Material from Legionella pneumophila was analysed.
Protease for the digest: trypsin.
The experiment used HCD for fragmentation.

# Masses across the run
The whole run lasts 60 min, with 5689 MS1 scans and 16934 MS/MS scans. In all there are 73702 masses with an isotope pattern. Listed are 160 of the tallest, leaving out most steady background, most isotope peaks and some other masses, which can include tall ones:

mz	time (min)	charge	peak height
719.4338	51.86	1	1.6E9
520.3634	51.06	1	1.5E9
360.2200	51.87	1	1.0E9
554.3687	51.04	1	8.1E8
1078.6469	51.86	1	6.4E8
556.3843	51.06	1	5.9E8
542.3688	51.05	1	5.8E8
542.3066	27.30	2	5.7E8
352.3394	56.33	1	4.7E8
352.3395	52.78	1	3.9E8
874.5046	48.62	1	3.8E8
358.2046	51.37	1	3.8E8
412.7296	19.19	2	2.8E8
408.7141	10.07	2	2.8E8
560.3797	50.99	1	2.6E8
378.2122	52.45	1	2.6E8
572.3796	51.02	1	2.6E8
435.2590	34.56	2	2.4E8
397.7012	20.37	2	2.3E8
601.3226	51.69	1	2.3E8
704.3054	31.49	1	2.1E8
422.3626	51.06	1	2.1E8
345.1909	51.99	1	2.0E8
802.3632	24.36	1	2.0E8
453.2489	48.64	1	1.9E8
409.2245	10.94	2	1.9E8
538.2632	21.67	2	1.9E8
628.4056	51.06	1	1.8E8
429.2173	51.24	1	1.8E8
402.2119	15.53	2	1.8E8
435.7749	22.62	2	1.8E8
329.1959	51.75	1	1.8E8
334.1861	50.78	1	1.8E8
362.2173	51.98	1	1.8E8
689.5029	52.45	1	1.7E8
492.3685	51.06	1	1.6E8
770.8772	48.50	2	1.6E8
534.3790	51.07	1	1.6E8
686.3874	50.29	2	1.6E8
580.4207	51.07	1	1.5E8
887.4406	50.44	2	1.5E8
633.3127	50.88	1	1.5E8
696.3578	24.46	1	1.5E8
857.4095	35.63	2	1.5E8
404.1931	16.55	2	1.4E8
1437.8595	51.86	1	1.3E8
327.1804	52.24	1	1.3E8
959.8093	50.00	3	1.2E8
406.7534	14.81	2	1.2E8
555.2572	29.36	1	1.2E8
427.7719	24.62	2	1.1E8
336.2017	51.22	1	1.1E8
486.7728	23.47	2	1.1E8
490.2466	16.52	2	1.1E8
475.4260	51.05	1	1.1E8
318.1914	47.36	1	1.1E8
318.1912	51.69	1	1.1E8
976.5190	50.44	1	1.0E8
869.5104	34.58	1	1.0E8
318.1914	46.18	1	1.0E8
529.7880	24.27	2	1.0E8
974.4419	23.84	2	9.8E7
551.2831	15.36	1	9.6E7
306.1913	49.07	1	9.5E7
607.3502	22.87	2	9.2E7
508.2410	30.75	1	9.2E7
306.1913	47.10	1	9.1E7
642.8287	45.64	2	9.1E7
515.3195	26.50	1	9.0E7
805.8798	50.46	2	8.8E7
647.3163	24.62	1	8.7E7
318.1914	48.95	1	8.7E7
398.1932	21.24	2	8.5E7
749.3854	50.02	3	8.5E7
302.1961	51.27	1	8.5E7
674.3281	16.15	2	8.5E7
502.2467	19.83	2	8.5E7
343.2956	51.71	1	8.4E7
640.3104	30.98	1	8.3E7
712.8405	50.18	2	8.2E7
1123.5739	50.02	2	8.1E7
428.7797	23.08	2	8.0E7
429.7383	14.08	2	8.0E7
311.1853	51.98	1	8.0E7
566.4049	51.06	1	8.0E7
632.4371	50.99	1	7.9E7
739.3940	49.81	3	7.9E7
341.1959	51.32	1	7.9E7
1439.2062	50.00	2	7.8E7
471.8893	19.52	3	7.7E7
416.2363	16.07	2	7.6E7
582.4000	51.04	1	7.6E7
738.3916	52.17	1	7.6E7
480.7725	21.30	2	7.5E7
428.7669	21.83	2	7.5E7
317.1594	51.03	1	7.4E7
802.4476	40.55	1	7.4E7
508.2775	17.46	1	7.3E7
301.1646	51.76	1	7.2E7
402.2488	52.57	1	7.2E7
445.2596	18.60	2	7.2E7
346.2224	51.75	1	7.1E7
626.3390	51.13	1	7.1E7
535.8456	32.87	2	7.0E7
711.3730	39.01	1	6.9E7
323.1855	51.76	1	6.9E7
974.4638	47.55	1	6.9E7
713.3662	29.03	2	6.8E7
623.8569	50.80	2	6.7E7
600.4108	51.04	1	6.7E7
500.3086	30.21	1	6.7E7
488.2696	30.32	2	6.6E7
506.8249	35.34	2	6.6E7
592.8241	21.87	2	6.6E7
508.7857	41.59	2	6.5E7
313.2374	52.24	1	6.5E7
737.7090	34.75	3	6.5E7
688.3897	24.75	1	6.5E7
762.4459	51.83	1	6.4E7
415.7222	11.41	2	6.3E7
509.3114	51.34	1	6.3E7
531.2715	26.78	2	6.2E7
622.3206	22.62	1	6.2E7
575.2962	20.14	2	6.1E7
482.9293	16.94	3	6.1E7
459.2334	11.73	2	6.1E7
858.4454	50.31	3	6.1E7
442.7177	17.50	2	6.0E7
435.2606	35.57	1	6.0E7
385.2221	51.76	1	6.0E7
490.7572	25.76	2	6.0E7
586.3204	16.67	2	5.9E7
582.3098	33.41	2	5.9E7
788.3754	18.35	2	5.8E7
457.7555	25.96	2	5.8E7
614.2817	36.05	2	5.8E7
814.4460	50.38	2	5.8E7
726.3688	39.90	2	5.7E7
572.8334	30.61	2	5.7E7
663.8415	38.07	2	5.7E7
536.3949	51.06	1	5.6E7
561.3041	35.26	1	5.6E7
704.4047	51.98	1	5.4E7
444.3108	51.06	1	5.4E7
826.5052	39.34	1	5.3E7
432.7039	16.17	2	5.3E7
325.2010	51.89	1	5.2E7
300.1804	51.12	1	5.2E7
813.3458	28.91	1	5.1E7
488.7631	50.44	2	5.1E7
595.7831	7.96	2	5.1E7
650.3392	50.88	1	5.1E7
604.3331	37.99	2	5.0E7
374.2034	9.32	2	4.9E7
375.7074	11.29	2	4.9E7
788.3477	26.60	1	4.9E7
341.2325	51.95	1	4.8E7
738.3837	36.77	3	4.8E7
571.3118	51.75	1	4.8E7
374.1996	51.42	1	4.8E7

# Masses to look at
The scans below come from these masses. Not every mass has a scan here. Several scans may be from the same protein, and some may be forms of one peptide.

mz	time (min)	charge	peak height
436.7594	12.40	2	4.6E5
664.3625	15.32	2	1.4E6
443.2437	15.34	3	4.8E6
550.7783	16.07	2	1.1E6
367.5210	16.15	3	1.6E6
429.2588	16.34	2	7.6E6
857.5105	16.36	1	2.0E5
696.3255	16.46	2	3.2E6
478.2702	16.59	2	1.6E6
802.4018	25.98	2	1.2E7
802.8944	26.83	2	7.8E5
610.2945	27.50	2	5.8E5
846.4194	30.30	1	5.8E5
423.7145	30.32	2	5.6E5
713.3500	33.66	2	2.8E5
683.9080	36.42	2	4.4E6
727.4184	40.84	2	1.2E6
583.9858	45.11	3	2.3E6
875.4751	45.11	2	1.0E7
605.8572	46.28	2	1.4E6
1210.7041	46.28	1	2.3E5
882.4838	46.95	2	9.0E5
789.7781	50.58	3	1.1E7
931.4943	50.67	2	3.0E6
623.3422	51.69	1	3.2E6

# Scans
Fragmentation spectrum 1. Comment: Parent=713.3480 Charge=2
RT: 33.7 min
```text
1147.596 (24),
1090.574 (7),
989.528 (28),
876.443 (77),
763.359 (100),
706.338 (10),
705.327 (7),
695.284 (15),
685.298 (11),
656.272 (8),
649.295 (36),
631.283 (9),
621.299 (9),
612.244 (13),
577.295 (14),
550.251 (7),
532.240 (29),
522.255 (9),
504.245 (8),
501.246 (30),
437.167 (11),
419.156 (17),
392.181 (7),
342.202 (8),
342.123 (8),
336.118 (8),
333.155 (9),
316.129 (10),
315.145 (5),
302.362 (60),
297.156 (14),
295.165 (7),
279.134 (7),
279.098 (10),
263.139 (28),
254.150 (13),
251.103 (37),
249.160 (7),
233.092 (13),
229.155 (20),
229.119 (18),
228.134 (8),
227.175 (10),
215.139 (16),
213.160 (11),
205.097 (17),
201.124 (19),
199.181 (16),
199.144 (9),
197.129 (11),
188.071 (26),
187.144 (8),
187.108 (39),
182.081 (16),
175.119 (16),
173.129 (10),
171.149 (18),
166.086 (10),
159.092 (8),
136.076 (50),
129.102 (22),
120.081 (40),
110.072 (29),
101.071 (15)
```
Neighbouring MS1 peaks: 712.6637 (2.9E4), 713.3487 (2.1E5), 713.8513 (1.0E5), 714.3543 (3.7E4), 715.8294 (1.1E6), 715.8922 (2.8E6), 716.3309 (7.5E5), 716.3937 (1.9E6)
Rank 1: N(deam)YGTLIGETTAER, probability 98%
Peak annotations: y7 at 763.359 | y8 at 876.443 | imm. Y at 136.076 | a2 at 251.103 | b5-H2O at 532.240 | y9 at 989.528 | y11 at 1147.596 | b4-H2O at 419.156 | y1 at 175.119 | y5 at 577.295 | b4 at 437.167 | b2 at 279.098 | y6 at 706.338 | a5 at 522.255 | b3 at 336.118 | y10 at 1090.574 | b5 at 550.251

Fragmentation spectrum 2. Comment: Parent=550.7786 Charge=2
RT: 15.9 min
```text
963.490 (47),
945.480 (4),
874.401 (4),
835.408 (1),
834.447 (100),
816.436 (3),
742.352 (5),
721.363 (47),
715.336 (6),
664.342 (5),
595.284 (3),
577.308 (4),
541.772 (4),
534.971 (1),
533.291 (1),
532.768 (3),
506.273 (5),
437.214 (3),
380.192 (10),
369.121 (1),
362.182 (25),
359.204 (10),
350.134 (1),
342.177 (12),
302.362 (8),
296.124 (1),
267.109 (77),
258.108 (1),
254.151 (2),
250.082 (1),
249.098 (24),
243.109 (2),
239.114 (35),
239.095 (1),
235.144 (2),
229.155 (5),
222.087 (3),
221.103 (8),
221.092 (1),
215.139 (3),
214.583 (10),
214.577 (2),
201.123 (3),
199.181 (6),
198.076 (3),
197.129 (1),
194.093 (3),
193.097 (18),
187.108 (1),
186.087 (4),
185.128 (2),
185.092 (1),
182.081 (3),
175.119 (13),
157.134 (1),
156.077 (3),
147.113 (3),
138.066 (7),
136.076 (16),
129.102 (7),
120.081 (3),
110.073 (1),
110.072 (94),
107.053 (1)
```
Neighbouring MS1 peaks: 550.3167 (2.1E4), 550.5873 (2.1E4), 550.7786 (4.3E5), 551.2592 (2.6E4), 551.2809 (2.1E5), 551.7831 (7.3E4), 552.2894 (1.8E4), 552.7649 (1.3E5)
Rank 1: HEIGSAFPSR, probability 99%
Peak annotations: y8 at 834.447 | imm. H at 110.072 | b2 at 267.109 | y7 at 721.363 | y9 at 963.490 | a2 at 239.114 | b3-H2O at 362.182 | b2-H2O at 249.098 | y1 at 175.119 | y3-NH3 at 342.177 | b3 at 380.192 | y3 at 359.204 | y6 at 664.342 | y4 at 506.273 | b7 at 742.352 | y5 at 577.308 | p-H2O++ at 541.772 | y9-H2O at 945.480 | y8-H2O at 816.436 | imm. F at 120.081 | b6 at 595.284 | b4 at 437.214 | int. PS at 185.092

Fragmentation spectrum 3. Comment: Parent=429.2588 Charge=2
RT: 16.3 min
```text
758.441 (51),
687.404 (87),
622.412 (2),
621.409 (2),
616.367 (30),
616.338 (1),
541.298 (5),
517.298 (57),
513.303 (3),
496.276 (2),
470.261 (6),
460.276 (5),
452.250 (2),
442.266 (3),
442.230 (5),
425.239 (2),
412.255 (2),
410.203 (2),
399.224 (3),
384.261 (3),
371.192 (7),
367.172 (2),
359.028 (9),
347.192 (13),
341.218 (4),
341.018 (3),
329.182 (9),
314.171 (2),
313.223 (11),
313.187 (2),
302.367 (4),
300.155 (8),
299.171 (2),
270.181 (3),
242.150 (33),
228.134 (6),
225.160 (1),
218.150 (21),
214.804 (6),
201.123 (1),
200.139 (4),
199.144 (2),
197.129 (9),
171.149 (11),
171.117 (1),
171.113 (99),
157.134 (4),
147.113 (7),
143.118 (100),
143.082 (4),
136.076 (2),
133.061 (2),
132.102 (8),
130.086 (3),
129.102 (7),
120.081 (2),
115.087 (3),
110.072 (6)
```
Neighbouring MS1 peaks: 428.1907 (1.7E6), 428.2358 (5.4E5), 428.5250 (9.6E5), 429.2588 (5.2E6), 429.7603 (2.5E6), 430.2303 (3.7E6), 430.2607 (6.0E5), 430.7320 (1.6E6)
Rank 1: VAAVGLEAK, probability 99%
Peak annotations: a2 at 143.118 | b2 at 171.113 | y7 at 687.404 | y5 at 517.298 | y8 at 758.441 | b3 at 242.150 | y6 at 616.367 | y2 at 218.150 | y3 at 347.192 | a4 at 313.223 | y3-H2O at 329.182 | int. GLE at 300.155 | y1-H2O at 129.102 | int. GLEA at 371.192 | y1 at 147.113 | int. AVG at 228.134 | y4 at 460.276 | int. AA at 143.082 | b4 at 341.218 | y2-H2O at 200.139 | int. AA-CO at 115.087 | int. VGL at 270.181 | y4-H2O at 442.266 | int. VGLE at 399.224 | y1-NH3 at 130.086 | int. AAVG at 299.171 | int. LEA at 314.171 | y2-NH3 at 201.123

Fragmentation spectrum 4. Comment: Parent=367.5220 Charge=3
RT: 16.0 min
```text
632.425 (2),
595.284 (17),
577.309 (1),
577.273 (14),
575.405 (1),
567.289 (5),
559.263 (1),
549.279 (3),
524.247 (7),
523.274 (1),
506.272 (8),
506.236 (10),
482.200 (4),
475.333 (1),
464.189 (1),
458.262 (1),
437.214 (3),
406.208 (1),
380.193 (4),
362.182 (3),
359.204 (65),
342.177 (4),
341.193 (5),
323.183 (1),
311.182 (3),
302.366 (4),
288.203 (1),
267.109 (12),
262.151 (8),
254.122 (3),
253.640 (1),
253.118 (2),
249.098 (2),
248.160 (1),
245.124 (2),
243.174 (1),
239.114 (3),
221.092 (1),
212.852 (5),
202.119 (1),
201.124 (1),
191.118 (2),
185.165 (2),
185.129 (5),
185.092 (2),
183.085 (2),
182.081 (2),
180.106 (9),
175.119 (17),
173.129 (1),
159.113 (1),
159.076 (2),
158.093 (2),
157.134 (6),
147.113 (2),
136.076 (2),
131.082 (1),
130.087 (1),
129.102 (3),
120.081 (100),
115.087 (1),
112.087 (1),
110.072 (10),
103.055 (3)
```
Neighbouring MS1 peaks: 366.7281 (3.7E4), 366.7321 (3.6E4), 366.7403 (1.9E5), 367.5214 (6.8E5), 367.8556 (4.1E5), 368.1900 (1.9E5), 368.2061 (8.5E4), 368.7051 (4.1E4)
Same neutral mass as scan 2, in a different charge state and at about the same time. The peaks in common include that scan's b2, b3, b4, b6, y1, y3, y4 and y5.
Rank 1: HEIGSAFPSR, probability 99%
Peak annotations: imm. F at 120.081 | y3 at 359.204 | y1 at 175.119 | b6 at 595.284 | b6-H2O at 577.273 | b2 at 267.109 | imm. H at 110.072 | b5-H2O at 506.236 | y3++ at 180.106 | y2 at 262.151 | y4 at 506.272 | b5 at 524.247 | a6 at 567.289 | y3-H2O at 341.193 | b3 at 380.193 | y3-NH3 at 342.177 | b3-H2O at 362.182 | a2 at 239.114 | b4 at 437.214 | int. SA at 159.076 | b2-H2O at 249.098 | y2-NH3 at 245.124 | y1-NH3 at 158.093 | int. PS at 185.092 | int. SA-CO at 131.082 | imm. R-NH3 at 112.087 | y5 at 577.309 | y4++ at 253.640

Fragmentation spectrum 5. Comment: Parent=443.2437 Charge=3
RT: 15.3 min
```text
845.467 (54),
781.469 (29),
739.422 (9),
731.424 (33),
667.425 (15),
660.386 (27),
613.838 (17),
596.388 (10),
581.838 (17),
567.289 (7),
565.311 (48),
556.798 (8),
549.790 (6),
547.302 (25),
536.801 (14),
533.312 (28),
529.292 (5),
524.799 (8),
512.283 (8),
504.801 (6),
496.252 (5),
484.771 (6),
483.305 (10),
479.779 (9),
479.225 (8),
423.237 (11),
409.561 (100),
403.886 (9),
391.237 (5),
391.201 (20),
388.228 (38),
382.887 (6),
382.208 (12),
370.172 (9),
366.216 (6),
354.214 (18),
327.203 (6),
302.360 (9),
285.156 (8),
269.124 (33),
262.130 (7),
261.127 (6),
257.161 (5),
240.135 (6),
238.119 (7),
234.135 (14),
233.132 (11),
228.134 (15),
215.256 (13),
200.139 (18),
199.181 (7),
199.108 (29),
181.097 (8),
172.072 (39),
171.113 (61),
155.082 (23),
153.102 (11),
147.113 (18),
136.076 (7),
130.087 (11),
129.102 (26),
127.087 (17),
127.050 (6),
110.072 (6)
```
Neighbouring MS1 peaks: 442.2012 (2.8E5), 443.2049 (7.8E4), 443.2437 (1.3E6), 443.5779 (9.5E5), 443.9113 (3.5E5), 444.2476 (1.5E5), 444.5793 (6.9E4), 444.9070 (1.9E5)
Rank 1: TPGNINAIRPM(ox)K, probability 99%
Peak annotations: y11+++ at 409.561 | a2 at 171.113 | y7 at 845.467 | y10++ at 565.311 | int. GN at 172.072 | y6 at 731.424 | int. PGN at 269.124 | y7-CH4SO at 781.469 | b2 at 199.108 | y10-CH4SO++ at 533.312 | y5 at 660.386 | y1-H2O at 129.102 | y4 at 547.302 | int. PG at 155.082 | y3 at 391.201 | y1 at 147.113 | y11-CH4SO++ at 581.838 | y11++ at 613.838 | int. PG-CO at 127.087 | y6-CH4SO at 667.425 | a3 at 228.134 | y9++ at 536.801 | int. PGNI at 382.208 | y7++ at 423.237 | y1-NH3 at 130.087 | y4-CH4SO at 483.305 | y5-CH4SO at 596.388 | y8++ at 479.779 | b4 at 370.172 | y10-NH3++ at 556.798 | int. GNI at 285.156 | b2-H2O at 181.097 | int. PGNINA at 567.289 | b3-H2O at 238.119 | y3-CH4SO at 327.203 | y6++ at 366.216 | y9-CH4SO++ at 504.801 | y4-H2O at 529.292 | int. PGNIN at 496.252 | y7-CH4SO++ at 391.237

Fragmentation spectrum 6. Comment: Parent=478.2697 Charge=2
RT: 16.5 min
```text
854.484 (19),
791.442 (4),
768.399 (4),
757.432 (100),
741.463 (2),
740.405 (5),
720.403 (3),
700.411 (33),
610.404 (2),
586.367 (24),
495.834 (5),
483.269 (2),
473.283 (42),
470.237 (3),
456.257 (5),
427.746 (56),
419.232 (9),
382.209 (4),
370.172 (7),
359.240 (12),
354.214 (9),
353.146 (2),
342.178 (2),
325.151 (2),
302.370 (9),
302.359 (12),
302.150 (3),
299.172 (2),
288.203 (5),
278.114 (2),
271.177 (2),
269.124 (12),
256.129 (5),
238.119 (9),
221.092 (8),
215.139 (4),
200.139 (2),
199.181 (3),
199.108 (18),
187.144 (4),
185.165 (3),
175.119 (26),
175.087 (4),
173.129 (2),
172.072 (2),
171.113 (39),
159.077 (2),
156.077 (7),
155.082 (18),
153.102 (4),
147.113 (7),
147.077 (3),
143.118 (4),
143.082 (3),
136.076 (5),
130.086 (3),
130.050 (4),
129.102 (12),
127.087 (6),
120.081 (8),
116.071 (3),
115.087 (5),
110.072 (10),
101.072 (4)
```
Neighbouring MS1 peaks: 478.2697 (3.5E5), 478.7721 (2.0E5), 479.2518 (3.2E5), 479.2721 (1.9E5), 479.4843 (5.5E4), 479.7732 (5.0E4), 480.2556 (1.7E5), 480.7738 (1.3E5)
Against scan 5, the neutral mass is about 372.18 Da lighter. The peaks in common include scan 5's b2 and b4. Moved by the same mass, divided by the ion's charge: scan 5's y4 to 175.119 (y1 here), y5 to 288.203 (y2 here), y6 to 359.240 (y3 here), y7 to 473.283 (y4 here), y11++ to 427.746 (y8++ here).
Rank 1: TPGNINAIR, probability 99%
Peak annotations: y7 at 757.432 | y8++ at 427.746 | y4 at 473.283 | a2 at 171.113 | y6 at 700.411 | y1 at 175.119 | y5 at 586.367 | y8 at 854.484 | b2 at 199.108 | int. PG at 155.082 | int. PGN at 269.124 | y3 at 359.240 | y8-NH3++ at 419.232 | b3-H2O at 238.119 | b4 at 370.172 | int. PG-CO at 127.087 | b3 at 256.129 | y2 at 288.203 | y4-NH3 at 456.257 | y7-NH3 at 740.405 | int. PGNI at 382.209 | b4-NH3 at 353.146 | int. GN at 172.072 | y2-NH3 at 271.177 | a4 at 342.178 | int. INA at 299.172

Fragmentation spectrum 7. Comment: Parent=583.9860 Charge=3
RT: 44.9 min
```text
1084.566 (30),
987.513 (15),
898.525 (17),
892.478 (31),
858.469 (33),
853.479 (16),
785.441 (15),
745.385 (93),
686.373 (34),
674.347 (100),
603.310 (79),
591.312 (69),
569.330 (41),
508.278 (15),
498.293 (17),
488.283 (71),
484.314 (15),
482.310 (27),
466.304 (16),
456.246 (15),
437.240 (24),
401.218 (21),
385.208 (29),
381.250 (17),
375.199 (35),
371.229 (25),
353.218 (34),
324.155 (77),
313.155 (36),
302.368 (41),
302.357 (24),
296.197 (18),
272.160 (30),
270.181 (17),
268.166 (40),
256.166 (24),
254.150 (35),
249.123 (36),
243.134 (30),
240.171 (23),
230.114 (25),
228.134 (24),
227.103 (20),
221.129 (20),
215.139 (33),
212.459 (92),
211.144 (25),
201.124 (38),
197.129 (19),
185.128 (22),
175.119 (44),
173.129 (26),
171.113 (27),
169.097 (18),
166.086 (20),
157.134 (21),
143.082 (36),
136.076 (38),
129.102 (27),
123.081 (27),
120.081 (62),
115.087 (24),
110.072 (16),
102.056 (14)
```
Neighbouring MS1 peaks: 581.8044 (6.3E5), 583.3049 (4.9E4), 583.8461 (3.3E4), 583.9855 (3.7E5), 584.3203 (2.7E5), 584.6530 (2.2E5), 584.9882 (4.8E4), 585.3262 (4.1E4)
Rank 1: AALELAPPELAADIAER, probability 99%
Peak annotations: y6 at 674.347 | y7 at 745.385 | y5 at 603.310 | int. PPE at 324.155 | y4 at 488.283 | y11++ at 591.312 | y1 at 175.119 | b6 at 569.330 | b2 at 143.082 | y3 at 375.199 | y8 at 858.469 | b9 at 892.478 | y10 at 1084.566 | b4 at 385.208 | a2 at 115.087 | int. PPEL at 437.240 | b3 at 256.166 | b5 at 498.293 | y9 at 987.513 | int. PPELA at 508.278 | imm. E at 102.056

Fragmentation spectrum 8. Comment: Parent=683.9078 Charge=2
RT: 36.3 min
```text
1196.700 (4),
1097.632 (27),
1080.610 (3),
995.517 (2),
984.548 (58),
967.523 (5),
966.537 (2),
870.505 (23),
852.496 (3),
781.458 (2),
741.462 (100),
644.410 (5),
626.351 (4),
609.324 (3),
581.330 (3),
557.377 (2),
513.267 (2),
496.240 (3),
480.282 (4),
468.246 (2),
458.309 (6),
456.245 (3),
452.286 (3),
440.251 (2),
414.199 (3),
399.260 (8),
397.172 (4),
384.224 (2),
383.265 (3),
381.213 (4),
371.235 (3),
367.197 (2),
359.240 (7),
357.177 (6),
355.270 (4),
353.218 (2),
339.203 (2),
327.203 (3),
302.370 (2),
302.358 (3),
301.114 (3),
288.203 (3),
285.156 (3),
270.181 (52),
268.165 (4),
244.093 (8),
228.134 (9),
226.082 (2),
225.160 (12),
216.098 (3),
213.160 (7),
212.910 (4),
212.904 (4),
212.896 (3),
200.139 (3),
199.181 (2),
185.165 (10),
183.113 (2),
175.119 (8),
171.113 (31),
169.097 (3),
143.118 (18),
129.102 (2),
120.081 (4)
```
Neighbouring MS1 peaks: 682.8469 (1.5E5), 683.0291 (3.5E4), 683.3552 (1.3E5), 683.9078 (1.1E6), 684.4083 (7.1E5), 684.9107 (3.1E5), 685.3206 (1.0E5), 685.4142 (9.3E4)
Rank 1: GIVLNEPSVVALR, probability 99%
Peak annotations: y7 at 741.462 | y9 at 984.548 | b3 at 270.181 | b2 at 171.113 | y10 at 1097.632 | y8 at 870.505 | a2 at 143.118 | int. IV-CO at 185.165 | int. LN at 228.134 | y1 at 175.119 | int. NE at 244.093 | y3 at 359.240 | int. IV at 213.160 | y4 at 458.309 | int. LNE at 357.177 | y9-NH3 at 967.523 | y6 at 644.410 | y11 at 1196.700 | b5-NH3 at 480.282 | b6 at 626.351 | a4 at 355.270 | int. VLN at 327.203 | int. NE-CO at 216.098 | y2 at 288.203 | y7++ at 371.235 | b4 at 383.265 | int. LN-CO at 200.139 | y10-NH3 at 1080.610 | b6-NH3 at 609.324 | int. VLNE at 456.245 | y8-H2O at 852.496 | y5 at 557.377 | y9-H2O at 966.537 | int. NE-H2O at 226.082

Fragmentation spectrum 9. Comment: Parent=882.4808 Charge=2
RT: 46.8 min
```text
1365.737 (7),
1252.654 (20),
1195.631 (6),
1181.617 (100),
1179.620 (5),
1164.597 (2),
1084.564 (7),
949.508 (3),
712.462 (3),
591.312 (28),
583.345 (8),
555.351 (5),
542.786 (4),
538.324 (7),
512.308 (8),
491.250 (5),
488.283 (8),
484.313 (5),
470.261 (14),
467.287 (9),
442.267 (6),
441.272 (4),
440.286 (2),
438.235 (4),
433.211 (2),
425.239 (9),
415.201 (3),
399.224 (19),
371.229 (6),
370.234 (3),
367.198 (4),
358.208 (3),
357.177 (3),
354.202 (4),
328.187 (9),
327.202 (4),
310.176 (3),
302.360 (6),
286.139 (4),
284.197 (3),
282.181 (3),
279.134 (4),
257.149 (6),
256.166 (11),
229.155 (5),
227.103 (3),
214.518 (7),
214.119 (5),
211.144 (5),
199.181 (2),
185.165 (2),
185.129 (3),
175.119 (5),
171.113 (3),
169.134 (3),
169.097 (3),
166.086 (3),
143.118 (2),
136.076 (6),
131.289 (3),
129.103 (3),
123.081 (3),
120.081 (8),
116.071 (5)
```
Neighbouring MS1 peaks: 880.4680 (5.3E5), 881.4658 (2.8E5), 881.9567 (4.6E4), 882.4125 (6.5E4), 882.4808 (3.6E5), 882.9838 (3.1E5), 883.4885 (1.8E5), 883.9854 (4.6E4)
Rank 1: AALE(me)LAPPELAADIAER, probability 40%
Peak annotations: y11 at 1181.617 | y11++ at 591.312 | y12 at 1252.654 | b4 at 399.224 | b3 at 256.166 | int. E(me)LAP at 425.239 | int. ALE(me) at 328.187 | b5 at 512.308 | y4 at 488.283 | b6 at 583.345 | y10 at 1084.564 | y13 at 1365.737 | a4 at 371.229 | int. LE(me) at 257.149 | int. LE(me)-CO at 229.155 | y1 at 175.119 | a6 at 555.351 | a5 at 484.313 | int. ALE(me)L at 441.272 | y10++ at 542.786 | int. LE(me)L at 370.234 | int. AL at 185.129 | int. ALE(me)-H2O at 310.176 | int. LAP at 282.181 | int. AP at 169.097 | int. PE at 227.103 | y11-NH3 at 1164.597

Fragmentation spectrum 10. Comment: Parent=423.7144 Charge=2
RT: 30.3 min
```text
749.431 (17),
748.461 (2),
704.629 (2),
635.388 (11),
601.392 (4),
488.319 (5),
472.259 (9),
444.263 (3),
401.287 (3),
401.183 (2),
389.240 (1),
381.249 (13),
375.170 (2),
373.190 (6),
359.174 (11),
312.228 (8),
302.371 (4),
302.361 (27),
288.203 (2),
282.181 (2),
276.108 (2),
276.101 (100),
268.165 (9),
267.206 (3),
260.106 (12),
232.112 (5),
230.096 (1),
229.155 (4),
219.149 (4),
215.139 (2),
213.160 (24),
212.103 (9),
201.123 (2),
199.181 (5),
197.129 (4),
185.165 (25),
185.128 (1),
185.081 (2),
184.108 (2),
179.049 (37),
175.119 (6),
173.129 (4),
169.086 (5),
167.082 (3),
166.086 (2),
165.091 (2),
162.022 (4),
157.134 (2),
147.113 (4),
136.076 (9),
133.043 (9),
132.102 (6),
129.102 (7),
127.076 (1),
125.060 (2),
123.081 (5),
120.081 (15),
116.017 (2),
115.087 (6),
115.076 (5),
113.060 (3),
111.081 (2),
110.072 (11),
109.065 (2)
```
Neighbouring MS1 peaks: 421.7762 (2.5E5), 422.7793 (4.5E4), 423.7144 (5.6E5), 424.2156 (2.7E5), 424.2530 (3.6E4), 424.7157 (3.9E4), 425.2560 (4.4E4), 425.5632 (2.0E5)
Rank 1: VLVC(cam)VPC(cam), probability 95%
Peak annotations: y2 at 276.101 | y1 at 179.049 | a2 at 185.165 | b2 at 213.160 | int. VC(cam) at 260.106 | int. VC(cam)V at 359.174 | imm. C(cam) at 133.043 | b4 at 472.259 | b3 at 312.228 | int. LVC(cam) at 373.190 | int. VC(cam)-CO at 232.112 | int. VP at 197.129 | a4 at 444.263 | y3 at 375.170

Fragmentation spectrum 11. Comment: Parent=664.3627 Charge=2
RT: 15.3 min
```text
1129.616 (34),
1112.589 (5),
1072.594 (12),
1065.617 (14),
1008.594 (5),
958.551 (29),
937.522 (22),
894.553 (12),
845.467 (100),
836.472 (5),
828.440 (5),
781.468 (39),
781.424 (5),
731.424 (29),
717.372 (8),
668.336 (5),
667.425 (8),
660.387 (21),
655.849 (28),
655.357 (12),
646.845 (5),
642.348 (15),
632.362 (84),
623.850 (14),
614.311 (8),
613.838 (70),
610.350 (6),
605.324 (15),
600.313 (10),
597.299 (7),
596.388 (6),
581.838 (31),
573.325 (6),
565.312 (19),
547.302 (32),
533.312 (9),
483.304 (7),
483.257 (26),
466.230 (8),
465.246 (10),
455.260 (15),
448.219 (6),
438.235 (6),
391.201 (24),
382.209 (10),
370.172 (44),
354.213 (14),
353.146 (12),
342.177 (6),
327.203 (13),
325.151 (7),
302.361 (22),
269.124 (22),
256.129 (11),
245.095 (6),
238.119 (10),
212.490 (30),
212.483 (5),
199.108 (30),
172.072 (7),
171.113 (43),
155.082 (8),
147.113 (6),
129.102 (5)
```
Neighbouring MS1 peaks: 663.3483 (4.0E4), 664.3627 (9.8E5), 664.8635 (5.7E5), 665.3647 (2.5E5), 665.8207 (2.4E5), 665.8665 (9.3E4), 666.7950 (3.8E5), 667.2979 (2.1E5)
The same neutral mass as scan 5, in a different charge state and at about the same time. Recurring here: scan 5's y1, y3, y4, y5, y6, y7, y10++ and y11++.
Rank 1: TPGNINAIRPM(ox)K, probability 99%
Peak annotations: y7 at 845.467 | p-CH4SO++ at 632.362 | y11++ at 613.838 | b4 at 370.172 | a2 at 171.113 | y7-CH4SO at 781.468 | y10 at 1129.616 | y4 at 547.302 | y11-CH4SO++ at 581.838 | b2 at 199.108 | y6 at 731.424 | y8 at 958.551 | p-NH3++ at 655.849 | b5 at 483.257 | y3 at 391.201 | b9 at 937.522 | int. PGN at 269.124 | y5 at 660.387 | y10++ at 565.312 | y11-NH3++ at 605.324 | a5 at 455.260 | y10-CH4SO at 1065.617 | y3-CH4SO at 327.203 | y9 at 1072.594 | b4-NH3 at 353.146 | y8-CH4SO at 894.553 | p-H2O++ at 655.357 | b3 at 256.129 | b5-H2O at 465.246 | int. PGNI at 382.209 | b3-H2O at 238.119 | y10-CH4SO++ at 533.312 | b5-NH3 at 466.230 | int. PG at 155.082 | y6-CH4SO at 667.425 | b6 at 597.299 | int. GN at 172.072 | y4-CH4SO at 483.304 | a4 at 342.177 | y5-CH4SO at 596.388 | int. PM(ox) at 245.095 | y1 at 147.113 | y10-NH3 at 1112.589 | y1-H2O at 129.102 | y9-CH4SO at 1008.594 | b7 at 668.336 | b8 at 781.424 | y7-NH3 at 828.440

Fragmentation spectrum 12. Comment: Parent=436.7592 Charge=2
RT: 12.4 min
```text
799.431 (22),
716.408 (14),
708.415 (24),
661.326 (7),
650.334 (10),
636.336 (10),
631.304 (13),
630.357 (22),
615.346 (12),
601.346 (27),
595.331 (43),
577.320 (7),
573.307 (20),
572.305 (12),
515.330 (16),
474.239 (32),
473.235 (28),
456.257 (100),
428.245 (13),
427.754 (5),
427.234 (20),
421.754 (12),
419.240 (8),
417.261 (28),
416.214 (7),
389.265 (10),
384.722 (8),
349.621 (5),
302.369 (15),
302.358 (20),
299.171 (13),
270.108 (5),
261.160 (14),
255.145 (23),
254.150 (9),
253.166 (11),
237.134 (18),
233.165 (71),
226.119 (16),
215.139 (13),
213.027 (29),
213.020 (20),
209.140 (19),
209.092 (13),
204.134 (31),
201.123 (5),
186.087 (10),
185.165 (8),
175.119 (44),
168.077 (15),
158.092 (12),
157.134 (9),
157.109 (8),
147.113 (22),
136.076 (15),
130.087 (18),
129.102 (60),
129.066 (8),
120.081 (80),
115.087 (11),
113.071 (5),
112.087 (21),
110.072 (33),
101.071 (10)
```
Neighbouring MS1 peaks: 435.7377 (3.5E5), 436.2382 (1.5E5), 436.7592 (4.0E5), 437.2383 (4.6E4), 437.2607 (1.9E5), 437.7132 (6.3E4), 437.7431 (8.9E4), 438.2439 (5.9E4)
Rank 1: FLRPSPR, probability 85%
Peak annotations: y4 at 456.257 | imm. F at 120.081 | a2 at 233.165 | y1 at 175.119 | y5-NH3 at 595.331 | b3 at 417.261 | b5 at 601.346 | y6-NH3 at 708.415 | y2-NH3 at 255.145 | imm. R-NH3 at 112.087 | b2 at 261.160 | p-NH3++ at 428.245 | y1-NH3 at 158.092 | a3 at 389.265 | y1-H2O at 157.109 | p-H2O++ at 427.754

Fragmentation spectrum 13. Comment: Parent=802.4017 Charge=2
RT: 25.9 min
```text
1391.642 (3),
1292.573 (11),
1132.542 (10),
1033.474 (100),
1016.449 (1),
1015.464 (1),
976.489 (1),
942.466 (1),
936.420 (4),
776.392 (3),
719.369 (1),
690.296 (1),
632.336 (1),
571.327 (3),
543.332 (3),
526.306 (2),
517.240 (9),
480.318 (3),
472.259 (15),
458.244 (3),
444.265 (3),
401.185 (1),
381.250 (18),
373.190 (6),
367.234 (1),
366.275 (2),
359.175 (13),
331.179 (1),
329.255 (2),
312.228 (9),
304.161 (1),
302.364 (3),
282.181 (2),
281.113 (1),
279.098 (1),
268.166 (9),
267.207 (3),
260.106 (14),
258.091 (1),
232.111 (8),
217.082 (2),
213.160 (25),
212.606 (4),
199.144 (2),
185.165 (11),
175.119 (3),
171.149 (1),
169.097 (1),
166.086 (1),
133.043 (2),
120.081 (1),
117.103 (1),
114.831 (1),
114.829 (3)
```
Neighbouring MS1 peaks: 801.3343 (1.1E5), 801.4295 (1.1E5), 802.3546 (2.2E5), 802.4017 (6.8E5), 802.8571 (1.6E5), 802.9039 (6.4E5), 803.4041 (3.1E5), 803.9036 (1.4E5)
Relative to scan 10, the neutral mass is about 757.37 Da heavier. The peaks in common include scan 10's b2, b3 and b4. Shifted by that mass: that scan's y1 to 936.420 (y8 here), y2 to 1033.474 (y9 here), y3 to 1132.542 (y10 here).
Rank 1: VLVC(cam)VPC(cam)GSTQVER, probability 99%
Peak annotations: y9 at 1033.474 | b2 at 213.160 | b4 at 472.259 | int. VC(cam) at 260.106 | int. VC(cam)V at 359.175 | y11 at 1292.573 | a2 at 185.165 | y10 at 1132.542 | y9++ at 517.240 | b3 at 312.228 | int. VC(cam)-CO at 232.111 | int. LVC(cam) at 373.190 | y8 at 936.420 | y1 at 175.119 | y12 at 1391.642 | a4 at 444.265 | y7 at 776.392 | b5 at 571.327 | a5 at 543.332 | imm. C(cam) at 133.043 | y9-NH3 at 1016.449 | y2 at 304.161 | y5 at 632.336 | y9-H2O at 1015.464 | y6 at 719.369 | int. PC(cam) at 258.091

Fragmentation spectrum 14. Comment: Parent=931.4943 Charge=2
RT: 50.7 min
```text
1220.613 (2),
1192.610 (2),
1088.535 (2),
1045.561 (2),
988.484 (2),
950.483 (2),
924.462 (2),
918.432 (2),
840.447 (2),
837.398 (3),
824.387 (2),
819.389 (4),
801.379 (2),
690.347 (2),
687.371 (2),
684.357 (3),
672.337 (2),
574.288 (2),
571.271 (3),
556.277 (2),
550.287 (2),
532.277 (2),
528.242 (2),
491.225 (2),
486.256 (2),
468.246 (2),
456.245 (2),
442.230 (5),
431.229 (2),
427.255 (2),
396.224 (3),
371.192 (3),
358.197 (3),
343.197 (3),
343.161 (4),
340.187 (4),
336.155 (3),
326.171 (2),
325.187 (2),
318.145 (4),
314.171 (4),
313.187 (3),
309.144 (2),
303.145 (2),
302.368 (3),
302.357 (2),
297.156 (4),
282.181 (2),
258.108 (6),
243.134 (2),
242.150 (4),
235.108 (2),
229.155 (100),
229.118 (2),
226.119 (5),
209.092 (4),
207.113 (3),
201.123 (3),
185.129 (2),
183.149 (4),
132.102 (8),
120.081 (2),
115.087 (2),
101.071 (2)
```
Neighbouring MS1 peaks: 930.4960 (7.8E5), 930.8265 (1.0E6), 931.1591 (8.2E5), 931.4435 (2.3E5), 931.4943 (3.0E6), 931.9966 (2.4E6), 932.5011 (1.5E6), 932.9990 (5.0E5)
Rank 1: SFTLTSAEILEALQEPL, probability 99%
Peak annotations: y2 at 229.155 | y1 at 132.102 | int. QE at 258.108 | int. EALQ at 442.230 | int. LQ at 242.150 | b8-H2O at 819.389 | b3-H2O at 318.145 | y3-H2O at 340.187 | int. AEI at 314.171 | int. LQE at 371.192 | b3 at 336.155 | b8 at 837.398 | y3 at 358.197 | int. ALQ at 313.187 | a2 at 207.113 | imm. F at 120.081 | b2 at 235.108 | b4-H2O at 431.229 | b5-H2O at 532.277 | y4-H2O at 468.246 | b9 at 950.483 | imm. Q at 101.071 | b7-H2O at 690.347 | int. AL at 185.129 | int. AEIL at 427.255 | b11 at 1192.610 | b5 at 550.287 | b10-H2O at 1045.561 | int. EI at 243.134 | y4 at 486.256

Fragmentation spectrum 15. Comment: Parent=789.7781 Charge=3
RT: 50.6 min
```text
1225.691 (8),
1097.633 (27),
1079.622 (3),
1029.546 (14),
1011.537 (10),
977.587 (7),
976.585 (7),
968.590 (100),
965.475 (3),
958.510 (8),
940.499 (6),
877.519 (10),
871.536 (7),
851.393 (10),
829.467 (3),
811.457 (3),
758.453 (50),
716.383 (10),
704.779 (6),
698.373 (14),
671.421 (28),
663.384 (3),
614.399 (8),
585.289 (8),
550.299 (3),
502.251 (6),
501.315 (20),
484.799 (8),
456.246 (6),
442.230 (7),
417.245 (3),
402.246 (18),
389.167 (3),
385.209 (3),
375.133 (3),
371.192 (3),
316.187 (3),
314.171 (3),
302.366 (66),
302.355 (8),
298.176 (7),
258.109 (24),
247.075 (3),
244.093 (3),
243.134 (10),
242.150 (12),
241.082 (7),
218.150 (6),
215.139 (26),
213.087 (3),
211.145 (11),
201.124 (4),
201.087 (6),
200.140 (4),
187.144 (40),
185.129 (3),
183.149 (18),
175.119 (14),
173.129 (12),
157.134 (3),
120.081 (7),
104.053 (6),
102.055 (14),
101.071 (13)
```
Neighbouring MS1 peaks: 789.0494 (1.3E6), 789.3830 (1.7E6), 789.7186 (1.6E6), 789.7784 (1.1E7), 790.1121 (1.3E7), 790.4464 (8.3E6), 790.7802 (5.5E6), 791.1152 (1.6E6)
Rank 1: TLTSAEILEALQEPLSGIVGAVR, probability 99%
Peak annotations: y10 at 968.590 | y8 at 758.453 | a2 at 187.144 | y7 at 671.421 | y11 at 1097.633 | b2 at 215.139 | int. QE at 258.109 | y5 at 501.315 | int. PL-CO at 183.149 | y4 at 402.246 | imm. E at 102.055 | y1 at 175.119 | b7-H2O at 698.373 | b10 at 1029.546 | imm. Q at 101.071 | int. LQ at 242.150 | int. LS-CO at 173.129 | int. PL at 211.145 | b7 at 716.383 | b10-H2O at 1011.537 | int. EI at 243.134 | y6 at 614.399 | y10++ at 484.799 | b9 at 958.510 | y12 at 1225.691 | b6-H2O at 585.289 | int. EALQ at 442.230 | y9 at 871.536 | b3-H2O at 298.176 | b5-H2O at 456.246 | b9-H2O at 940.499 | int. AE at 201.087 | int. LS at 201.124 | b8-H2O at 811.457 | b8 at 829.467 | b3 at 316.187 | int. TSAE at 389.167 | b4-H2O at 385.209 | y11-H2O at 1079.622 | int. LQE at 371.192 | int. AL at 185.129 | int. AL-CO at 157.134 | int. AEI at 314.171

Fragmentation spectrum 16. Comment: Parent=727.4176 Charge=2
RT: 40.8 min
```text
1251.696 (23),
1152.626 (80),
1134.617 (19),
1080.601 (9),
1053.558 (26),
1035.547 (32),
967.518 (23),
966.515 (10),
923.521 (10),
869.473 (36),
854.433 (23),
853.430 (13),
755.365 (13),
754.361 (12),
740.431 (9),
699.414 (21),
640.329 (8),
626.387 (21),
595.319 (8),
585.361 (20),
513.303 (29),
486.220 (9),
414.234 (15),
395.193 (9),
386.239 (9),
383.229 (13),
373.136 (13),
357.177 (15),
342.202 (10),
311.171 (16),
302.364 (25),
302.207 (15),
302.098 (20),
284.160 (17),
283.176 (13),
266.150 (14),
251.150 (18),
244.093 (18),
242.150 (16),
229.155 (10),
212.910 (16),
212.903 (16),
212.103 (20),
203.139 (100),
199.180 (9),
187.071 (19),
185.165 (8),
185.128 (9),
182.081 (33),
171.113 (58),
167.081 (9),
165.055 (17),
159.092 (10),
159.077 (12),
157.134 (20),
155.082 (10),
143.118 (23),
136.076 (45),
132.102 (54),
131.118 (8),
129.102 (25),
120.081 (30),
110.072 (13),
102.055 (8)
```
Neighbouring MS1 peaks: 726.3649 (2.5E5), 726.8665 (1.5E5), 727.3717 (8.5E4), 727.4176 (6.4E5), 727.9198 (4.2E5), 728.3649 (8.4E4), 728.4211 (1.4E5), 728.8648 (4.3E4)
Rank 1: DKGIVLNEPSVVAL, probability 99%
Peak annotations: y2 at 203.139 | b11 at 1152.626 | y1 at 132.102 | b8 at 869.473 | b10-H2O at 1035.547 | b5 at 513.303 | b10 at 1053.558 | b12 at 1251.696 | b6 at 626.387 | y6 at 585.361 | b11-H2O at 1134.617 | int. PSV at 284.160 | int. LNE at 357.177 | b4 at 414.234 | y3 at 302.207 | int. PSV-H2O at 266.150 | int. PSVV at 383.229 | y9-H2O at 923.521 | b7 at 740.431 | a4 at 386.239 | y2-H2O at 185.128 | imm. E at 102.055

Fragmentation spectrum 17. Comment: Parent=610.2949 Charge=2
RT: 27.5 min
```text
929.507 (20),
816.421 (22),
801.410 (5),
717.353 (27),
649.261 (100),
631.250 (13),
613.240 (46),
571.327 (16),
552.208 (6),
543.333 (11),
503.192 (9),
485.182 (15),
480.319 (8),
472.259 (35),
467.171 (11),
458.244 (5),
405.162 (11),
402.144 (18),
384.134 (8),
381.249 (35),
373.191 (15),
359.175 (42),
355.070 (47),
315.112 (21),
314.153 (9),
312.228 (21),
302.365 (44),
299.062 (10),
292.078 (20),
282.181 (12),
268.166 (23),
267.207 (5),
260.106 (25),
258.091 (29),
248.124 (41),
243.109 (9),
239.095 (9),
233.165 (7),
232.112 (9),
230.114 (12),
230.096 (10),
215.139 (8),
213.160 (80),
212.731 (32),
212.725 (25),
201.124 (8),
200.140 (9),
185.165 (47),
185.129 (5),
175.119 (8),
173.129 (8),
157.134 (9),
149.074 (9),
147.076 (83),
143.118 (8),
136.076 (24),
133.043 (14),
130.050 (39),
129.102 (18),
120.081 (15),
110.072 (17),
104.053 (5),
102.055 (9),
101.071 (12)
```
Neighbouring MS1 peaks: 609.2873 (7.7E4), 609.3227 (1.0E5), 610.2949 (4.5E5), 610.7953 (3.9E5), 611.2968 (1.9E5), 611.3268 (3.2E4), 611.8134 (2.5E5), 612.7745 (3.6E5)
Against scan 10, this peptide measures about 373.16 Da heavier. The peaks in common include that scan's b2, b3 and b4. Moved by the same mass: scan 10's y1 to 552.208 (y5 here), y2 to 649.261 (y6 here).
Rank 1: VLVC(cam)VPC(cam)GSTQ, probability 99%
Peak annotations: y6 at 649.261 | y1 at 147.076 | b2 at 213.160 | a2 at 185.165 | int. VC(cam)V at 359.175 | y2 at 248.124 | y1-NH3 at 130.050 | b4 at 472.259 | int. PC(cam)G at 315.112 | b3 at 312.228 | int. PC(cam)GS at 402.144 | b5 at 571.327 | int. LVC(cam) at 373.191 | imm. C(cam) at 133.043 | y6-H2O at 631.250 | imm. Q at 101.071 | y2-H2O at 230.114 | a5 at 543.333 | int. PC(cam)GST at 503.192 | y5 at 552.208

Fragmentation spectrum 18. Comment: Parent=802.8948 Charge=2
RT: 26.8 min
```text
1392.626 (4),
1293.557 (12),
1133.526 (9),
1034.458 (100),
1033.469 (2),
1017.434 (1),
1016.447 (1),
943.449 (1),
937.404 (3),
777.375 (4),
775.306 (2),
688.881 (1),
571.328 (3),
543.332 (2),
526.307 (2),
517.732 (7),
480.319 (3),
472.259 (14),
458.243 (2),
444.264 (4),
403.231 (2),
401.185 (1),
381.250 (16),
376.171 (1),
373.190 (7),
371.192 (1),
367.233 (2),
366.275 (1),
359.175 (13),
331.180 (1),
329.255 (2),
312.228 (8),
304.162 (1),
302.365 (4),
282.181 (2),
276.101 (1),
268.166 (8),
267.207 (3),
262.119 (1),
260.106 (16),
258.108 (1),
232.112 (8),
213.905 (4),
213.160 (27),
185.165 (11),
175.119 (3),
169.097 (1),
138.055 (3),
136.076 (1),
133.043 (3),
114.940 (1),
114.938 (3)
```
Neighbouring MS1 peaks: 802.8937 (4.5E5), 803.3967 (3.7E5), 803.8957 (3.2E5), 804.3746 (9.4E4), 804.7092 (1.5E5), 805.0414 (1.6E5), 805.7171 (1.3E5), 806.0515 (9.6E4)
Against scan 13, this peptide measures about 0.99 Da heavier. Recurring here: scan 13's b2, b3, b4, b5, y1 and y2. Shifted by that mass, divided by the ion's charge: scan 13's y7 to 777.375, y8 to 937.404, y9 to 1034.458, y9++ to 517.732, y10 to 1133.526.
Rank 1: VLVC(cam)VPC(cam)GSTQ(deam)VER, probability 95%
Peak annotations: y9 at 1034.458 | b2 at 213.160 | int. VC(cam) at 260.106 | b4 at 472.259 | int. VC(cam)V at 359.175 | y11 at 1293.557 | a2 at 185.165 | y10 at 1133.526 | b3 at 312.228 | int. VC(cam)-CO at 232.112 | y9++ at 517.732 | int. LVC(cam) at 373.190 | y12 at 1392.626 | y7 at 777.375 | a4 at 444.264 | y1 at 175.119 | y8 at 937.404 | imm. C(cam) at 133.043 | b5 at 571.328 | a5 at 543.332 | y3 at 403.231 | y9-NH3 at 1017.434 | y9-H2O at 1016.447 | y2 at 304.162

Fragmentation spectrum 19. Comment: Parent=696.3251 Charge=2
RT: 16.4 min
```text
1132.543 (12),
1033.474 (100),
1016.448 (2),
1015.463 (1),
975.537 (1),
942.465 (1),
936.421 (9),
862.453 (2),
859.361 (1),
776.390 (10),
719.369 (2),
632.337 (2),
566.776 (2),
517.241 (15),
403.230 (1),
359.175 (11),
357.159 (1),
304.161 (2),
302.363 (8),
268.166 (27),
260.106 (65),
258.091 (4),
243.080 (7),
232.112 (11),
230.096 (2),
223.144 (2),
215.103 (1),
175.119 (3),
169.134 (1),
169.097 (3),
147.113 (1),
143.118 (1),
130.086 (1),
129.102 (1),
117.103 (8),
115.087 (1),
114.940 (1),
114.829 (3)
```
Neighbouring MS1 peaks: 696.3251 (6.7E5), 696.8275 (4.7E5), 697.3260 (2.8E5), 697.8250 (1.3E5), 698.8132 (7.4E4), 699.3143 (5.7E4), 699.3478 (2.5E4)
Against scan 13, the neutral mass is about 212.15 Da lighter. The peaks in common include that scan's y2, y5, y6, y7, y8, y9, y9++ and y10. Shifted by that mass: scan 13's b4 to 260.106 (b2 here), b5 to 359.175 (b3 here).
Rank 1: VC(cam)VPC(cam)GSTQVER, probability 99%
Peak annotations: y9 at 1033.474 | b2 at 260.106 | y9++ at 517.241 | y10 at 1132.543 | a2 at 232.112 | b3 at 359.175 | y7 at 776.390 | y8 at 936.421 | int. PC(cam) at 258.091 | y1 at 175.119 | int. PC(cam)-CO at 230.096 | y10++ at 566.776 | y9-NH3 at 1016.448 | y6 at 719.369 | y5 at 632.337 | y2 at 304.161 | y9-H2O at 1015.463 | int. C(cam)VP at 357.159 | y3 at 403.230

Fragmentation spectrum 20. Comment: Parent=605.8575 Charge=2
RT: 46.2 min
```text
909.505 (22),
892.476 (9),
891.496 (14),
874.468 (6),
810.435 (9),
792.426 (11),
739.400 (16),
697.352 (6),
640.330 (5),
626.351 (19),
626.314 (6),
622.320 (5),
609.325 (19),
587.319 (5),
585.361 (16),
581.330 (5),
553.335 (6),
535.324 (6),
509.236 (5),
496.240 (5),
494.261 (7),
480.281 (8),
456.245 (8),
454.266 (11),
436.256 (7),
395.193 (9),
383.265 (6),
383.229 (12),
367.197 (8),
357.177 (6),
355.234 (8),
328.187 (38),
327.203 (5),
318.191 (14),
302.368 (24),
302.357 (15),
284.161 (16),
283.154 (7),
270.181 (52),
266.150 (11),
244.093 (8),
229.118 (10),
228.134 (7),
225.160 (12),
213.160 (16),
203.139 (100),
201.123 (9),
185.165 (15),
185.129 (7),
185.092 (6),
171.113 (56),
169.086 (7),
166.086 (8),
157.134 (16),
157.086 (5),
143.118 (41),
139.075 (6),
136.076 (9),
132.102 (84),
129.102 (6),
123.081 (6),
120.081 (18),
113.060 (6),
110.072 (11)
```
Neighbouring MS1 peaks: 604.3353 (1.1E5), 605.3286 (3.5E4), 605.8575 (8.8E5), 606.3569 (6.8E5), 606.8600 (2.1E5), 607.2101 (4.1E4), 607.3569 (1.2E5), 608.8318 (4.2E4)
Compared with scan 8, this peptide measures about 156.10 Da lighter. Recurring here: that scan's b2, b3, b4 and b6. Shifted by that mass: scan 8's y2 to 132.102 (y1 here), y3 to 203.139 (y2 here), y7 to 585.361 (y6 here).
Rank 1: GIVLNEPSVVAL, probability 99%
Peak annotations: y2 at 203.139 | y1 at 132.102 | b2 at 171.113 | b3 at 270.181 | a2 at 143.118 | b9 at 909.505 | b6 at 626.351 | b6-NH3 at 609.325 | int. PSV at 284.161 | int. IV at 213.160 | y6 at 585.361 | int. IV-CO at 185.165 | b9-H2O at 891.496 | int. PSVV at 383.229 | int. PSVVA at 454.266 | int. PSV-H2O at 266.150 | b8-H2O at 792.426 | b9-NH3 at 892.476 | b8 at 810.435 | b5-NH3 at 480.281 | int. VLNE at 456.245 | int. NE at 244.093 | int. LN at 228.134 | y2-H2O at 185.129 | int. PS at 185.092 | b4 at 383.265 | int. LNE at 357.177 | int. VLN at 327.203

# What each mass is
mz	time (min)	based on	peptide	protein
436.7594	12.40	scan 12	FLRPSPR	Cell shape-determining protein MreB (A0A0C9N220)
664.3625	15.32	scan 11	TPGNINAIRPM(ox)K	Cell shape-determining protein MreB (A0A0C9N220)
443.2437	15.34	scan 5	TPGNINAIRPM(ox)K	Cell shape-determining protein MreB (A0A0C9N220)
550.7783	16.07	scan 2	HEIGSAFPSR	Cell shape-determining protein MreB (A0A0C9N220)
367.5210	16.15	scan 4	HEIGSAFPSR	Cell shape-determining protein MreB (A0A0C9N220)
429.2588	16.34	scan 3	VAAVGLEAK	Cell shape-determining protein MreB (A0A0C9N220)
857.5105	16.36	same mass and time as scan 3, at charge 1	VAAVGLEAK	Cell shape-determining protein MreB (A0A0C9N220)
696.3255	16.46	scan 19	VC(cam)VPC(cam)GSTQVER	Cell shape-determining protein MreB (A0A0C9N220)
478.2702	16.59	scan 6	TPGNINAIR	Cell shape-determining protein MreB (A0A0C9N220)
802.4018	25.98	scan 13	VLVC(cam)VPC(cam)GSTQVER	Cell shape-determining protein MreB (A0A0C9N220)
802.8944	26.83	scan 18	VLVC(cam)VPC(cam)GSTQ(deam)VER	Cell shape-determining protein MreB (A0A0C9N220)
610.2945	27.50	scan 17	VLVC(cam)VPC(cam)GSTQ	Cell shape-determining protein MreB (A0A0C9N220)
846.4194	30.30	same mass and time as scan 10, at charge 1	VLVC(cam)VPC(cam)	Cell shape-determining protein MreB (A0A0C9N220)
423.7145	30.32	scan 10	VLVC(cam)VPC(cam)	Cell shape-determining protein MreB (A0A0C9N220)
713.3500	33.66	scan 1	N(deam)YGTLIGETTAER	Cell shape-determining protein MreB (A0A0C9N220)
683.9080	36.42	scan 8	GIVLNEPSVVALR	Cell shape-determining protein MreB (A0A0C9N220)
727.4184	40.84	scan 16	DKGIVLNEPSVVAL	Cell shape-determining protein MreB (A0A0C9N220)
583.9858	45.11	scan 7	AALELAPPELAADIAER	Cell shape-determining protein MreB (A0A0C9N220)
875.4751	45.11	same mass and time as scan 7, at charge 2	AALELAPPELAADIAER	Cell shape-determining protein MreB (A0A0C9N220)
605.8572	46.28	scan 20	GIVLNEPSVVAL	Cell shape-determining protein MreB (A0A0C9N220)
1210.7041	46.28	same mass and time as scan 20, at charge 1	GIVLNEPSVVAL	Cell shape-determining protein MreB (A0A0C9N220)
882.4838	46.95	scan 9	AALE(me)LAPPELAADIAER (only a guess)	Cell shape-determining protein MreB (A0A0C9N220), if the peptide is right
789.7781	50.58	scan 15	TLTSAEILEALQEPLSGIVGAVR	Cell shape-determining protein MreB (A0A0C9N220)
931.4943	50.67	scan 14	SFTLTSAEILEALQEPL	Cell shape-determining protein MreB (A0A0C9N220)
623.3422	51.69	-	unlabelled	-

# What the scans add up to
- Scans 1, 2, 3, 4, 5, 6, 7, 8, 10, 11, 12, 13, 14, 15, 16, 17, 18, 19 and 20: 16 peptides of Cell shape-determining protein MreB (mreB_1, A0A0C9N220). These scans cover residues 28-42, 50-58, 64-75, 101-121, 203-215, 218-227 and 246-287 of its 345 residues. Scan 9 may belong here too.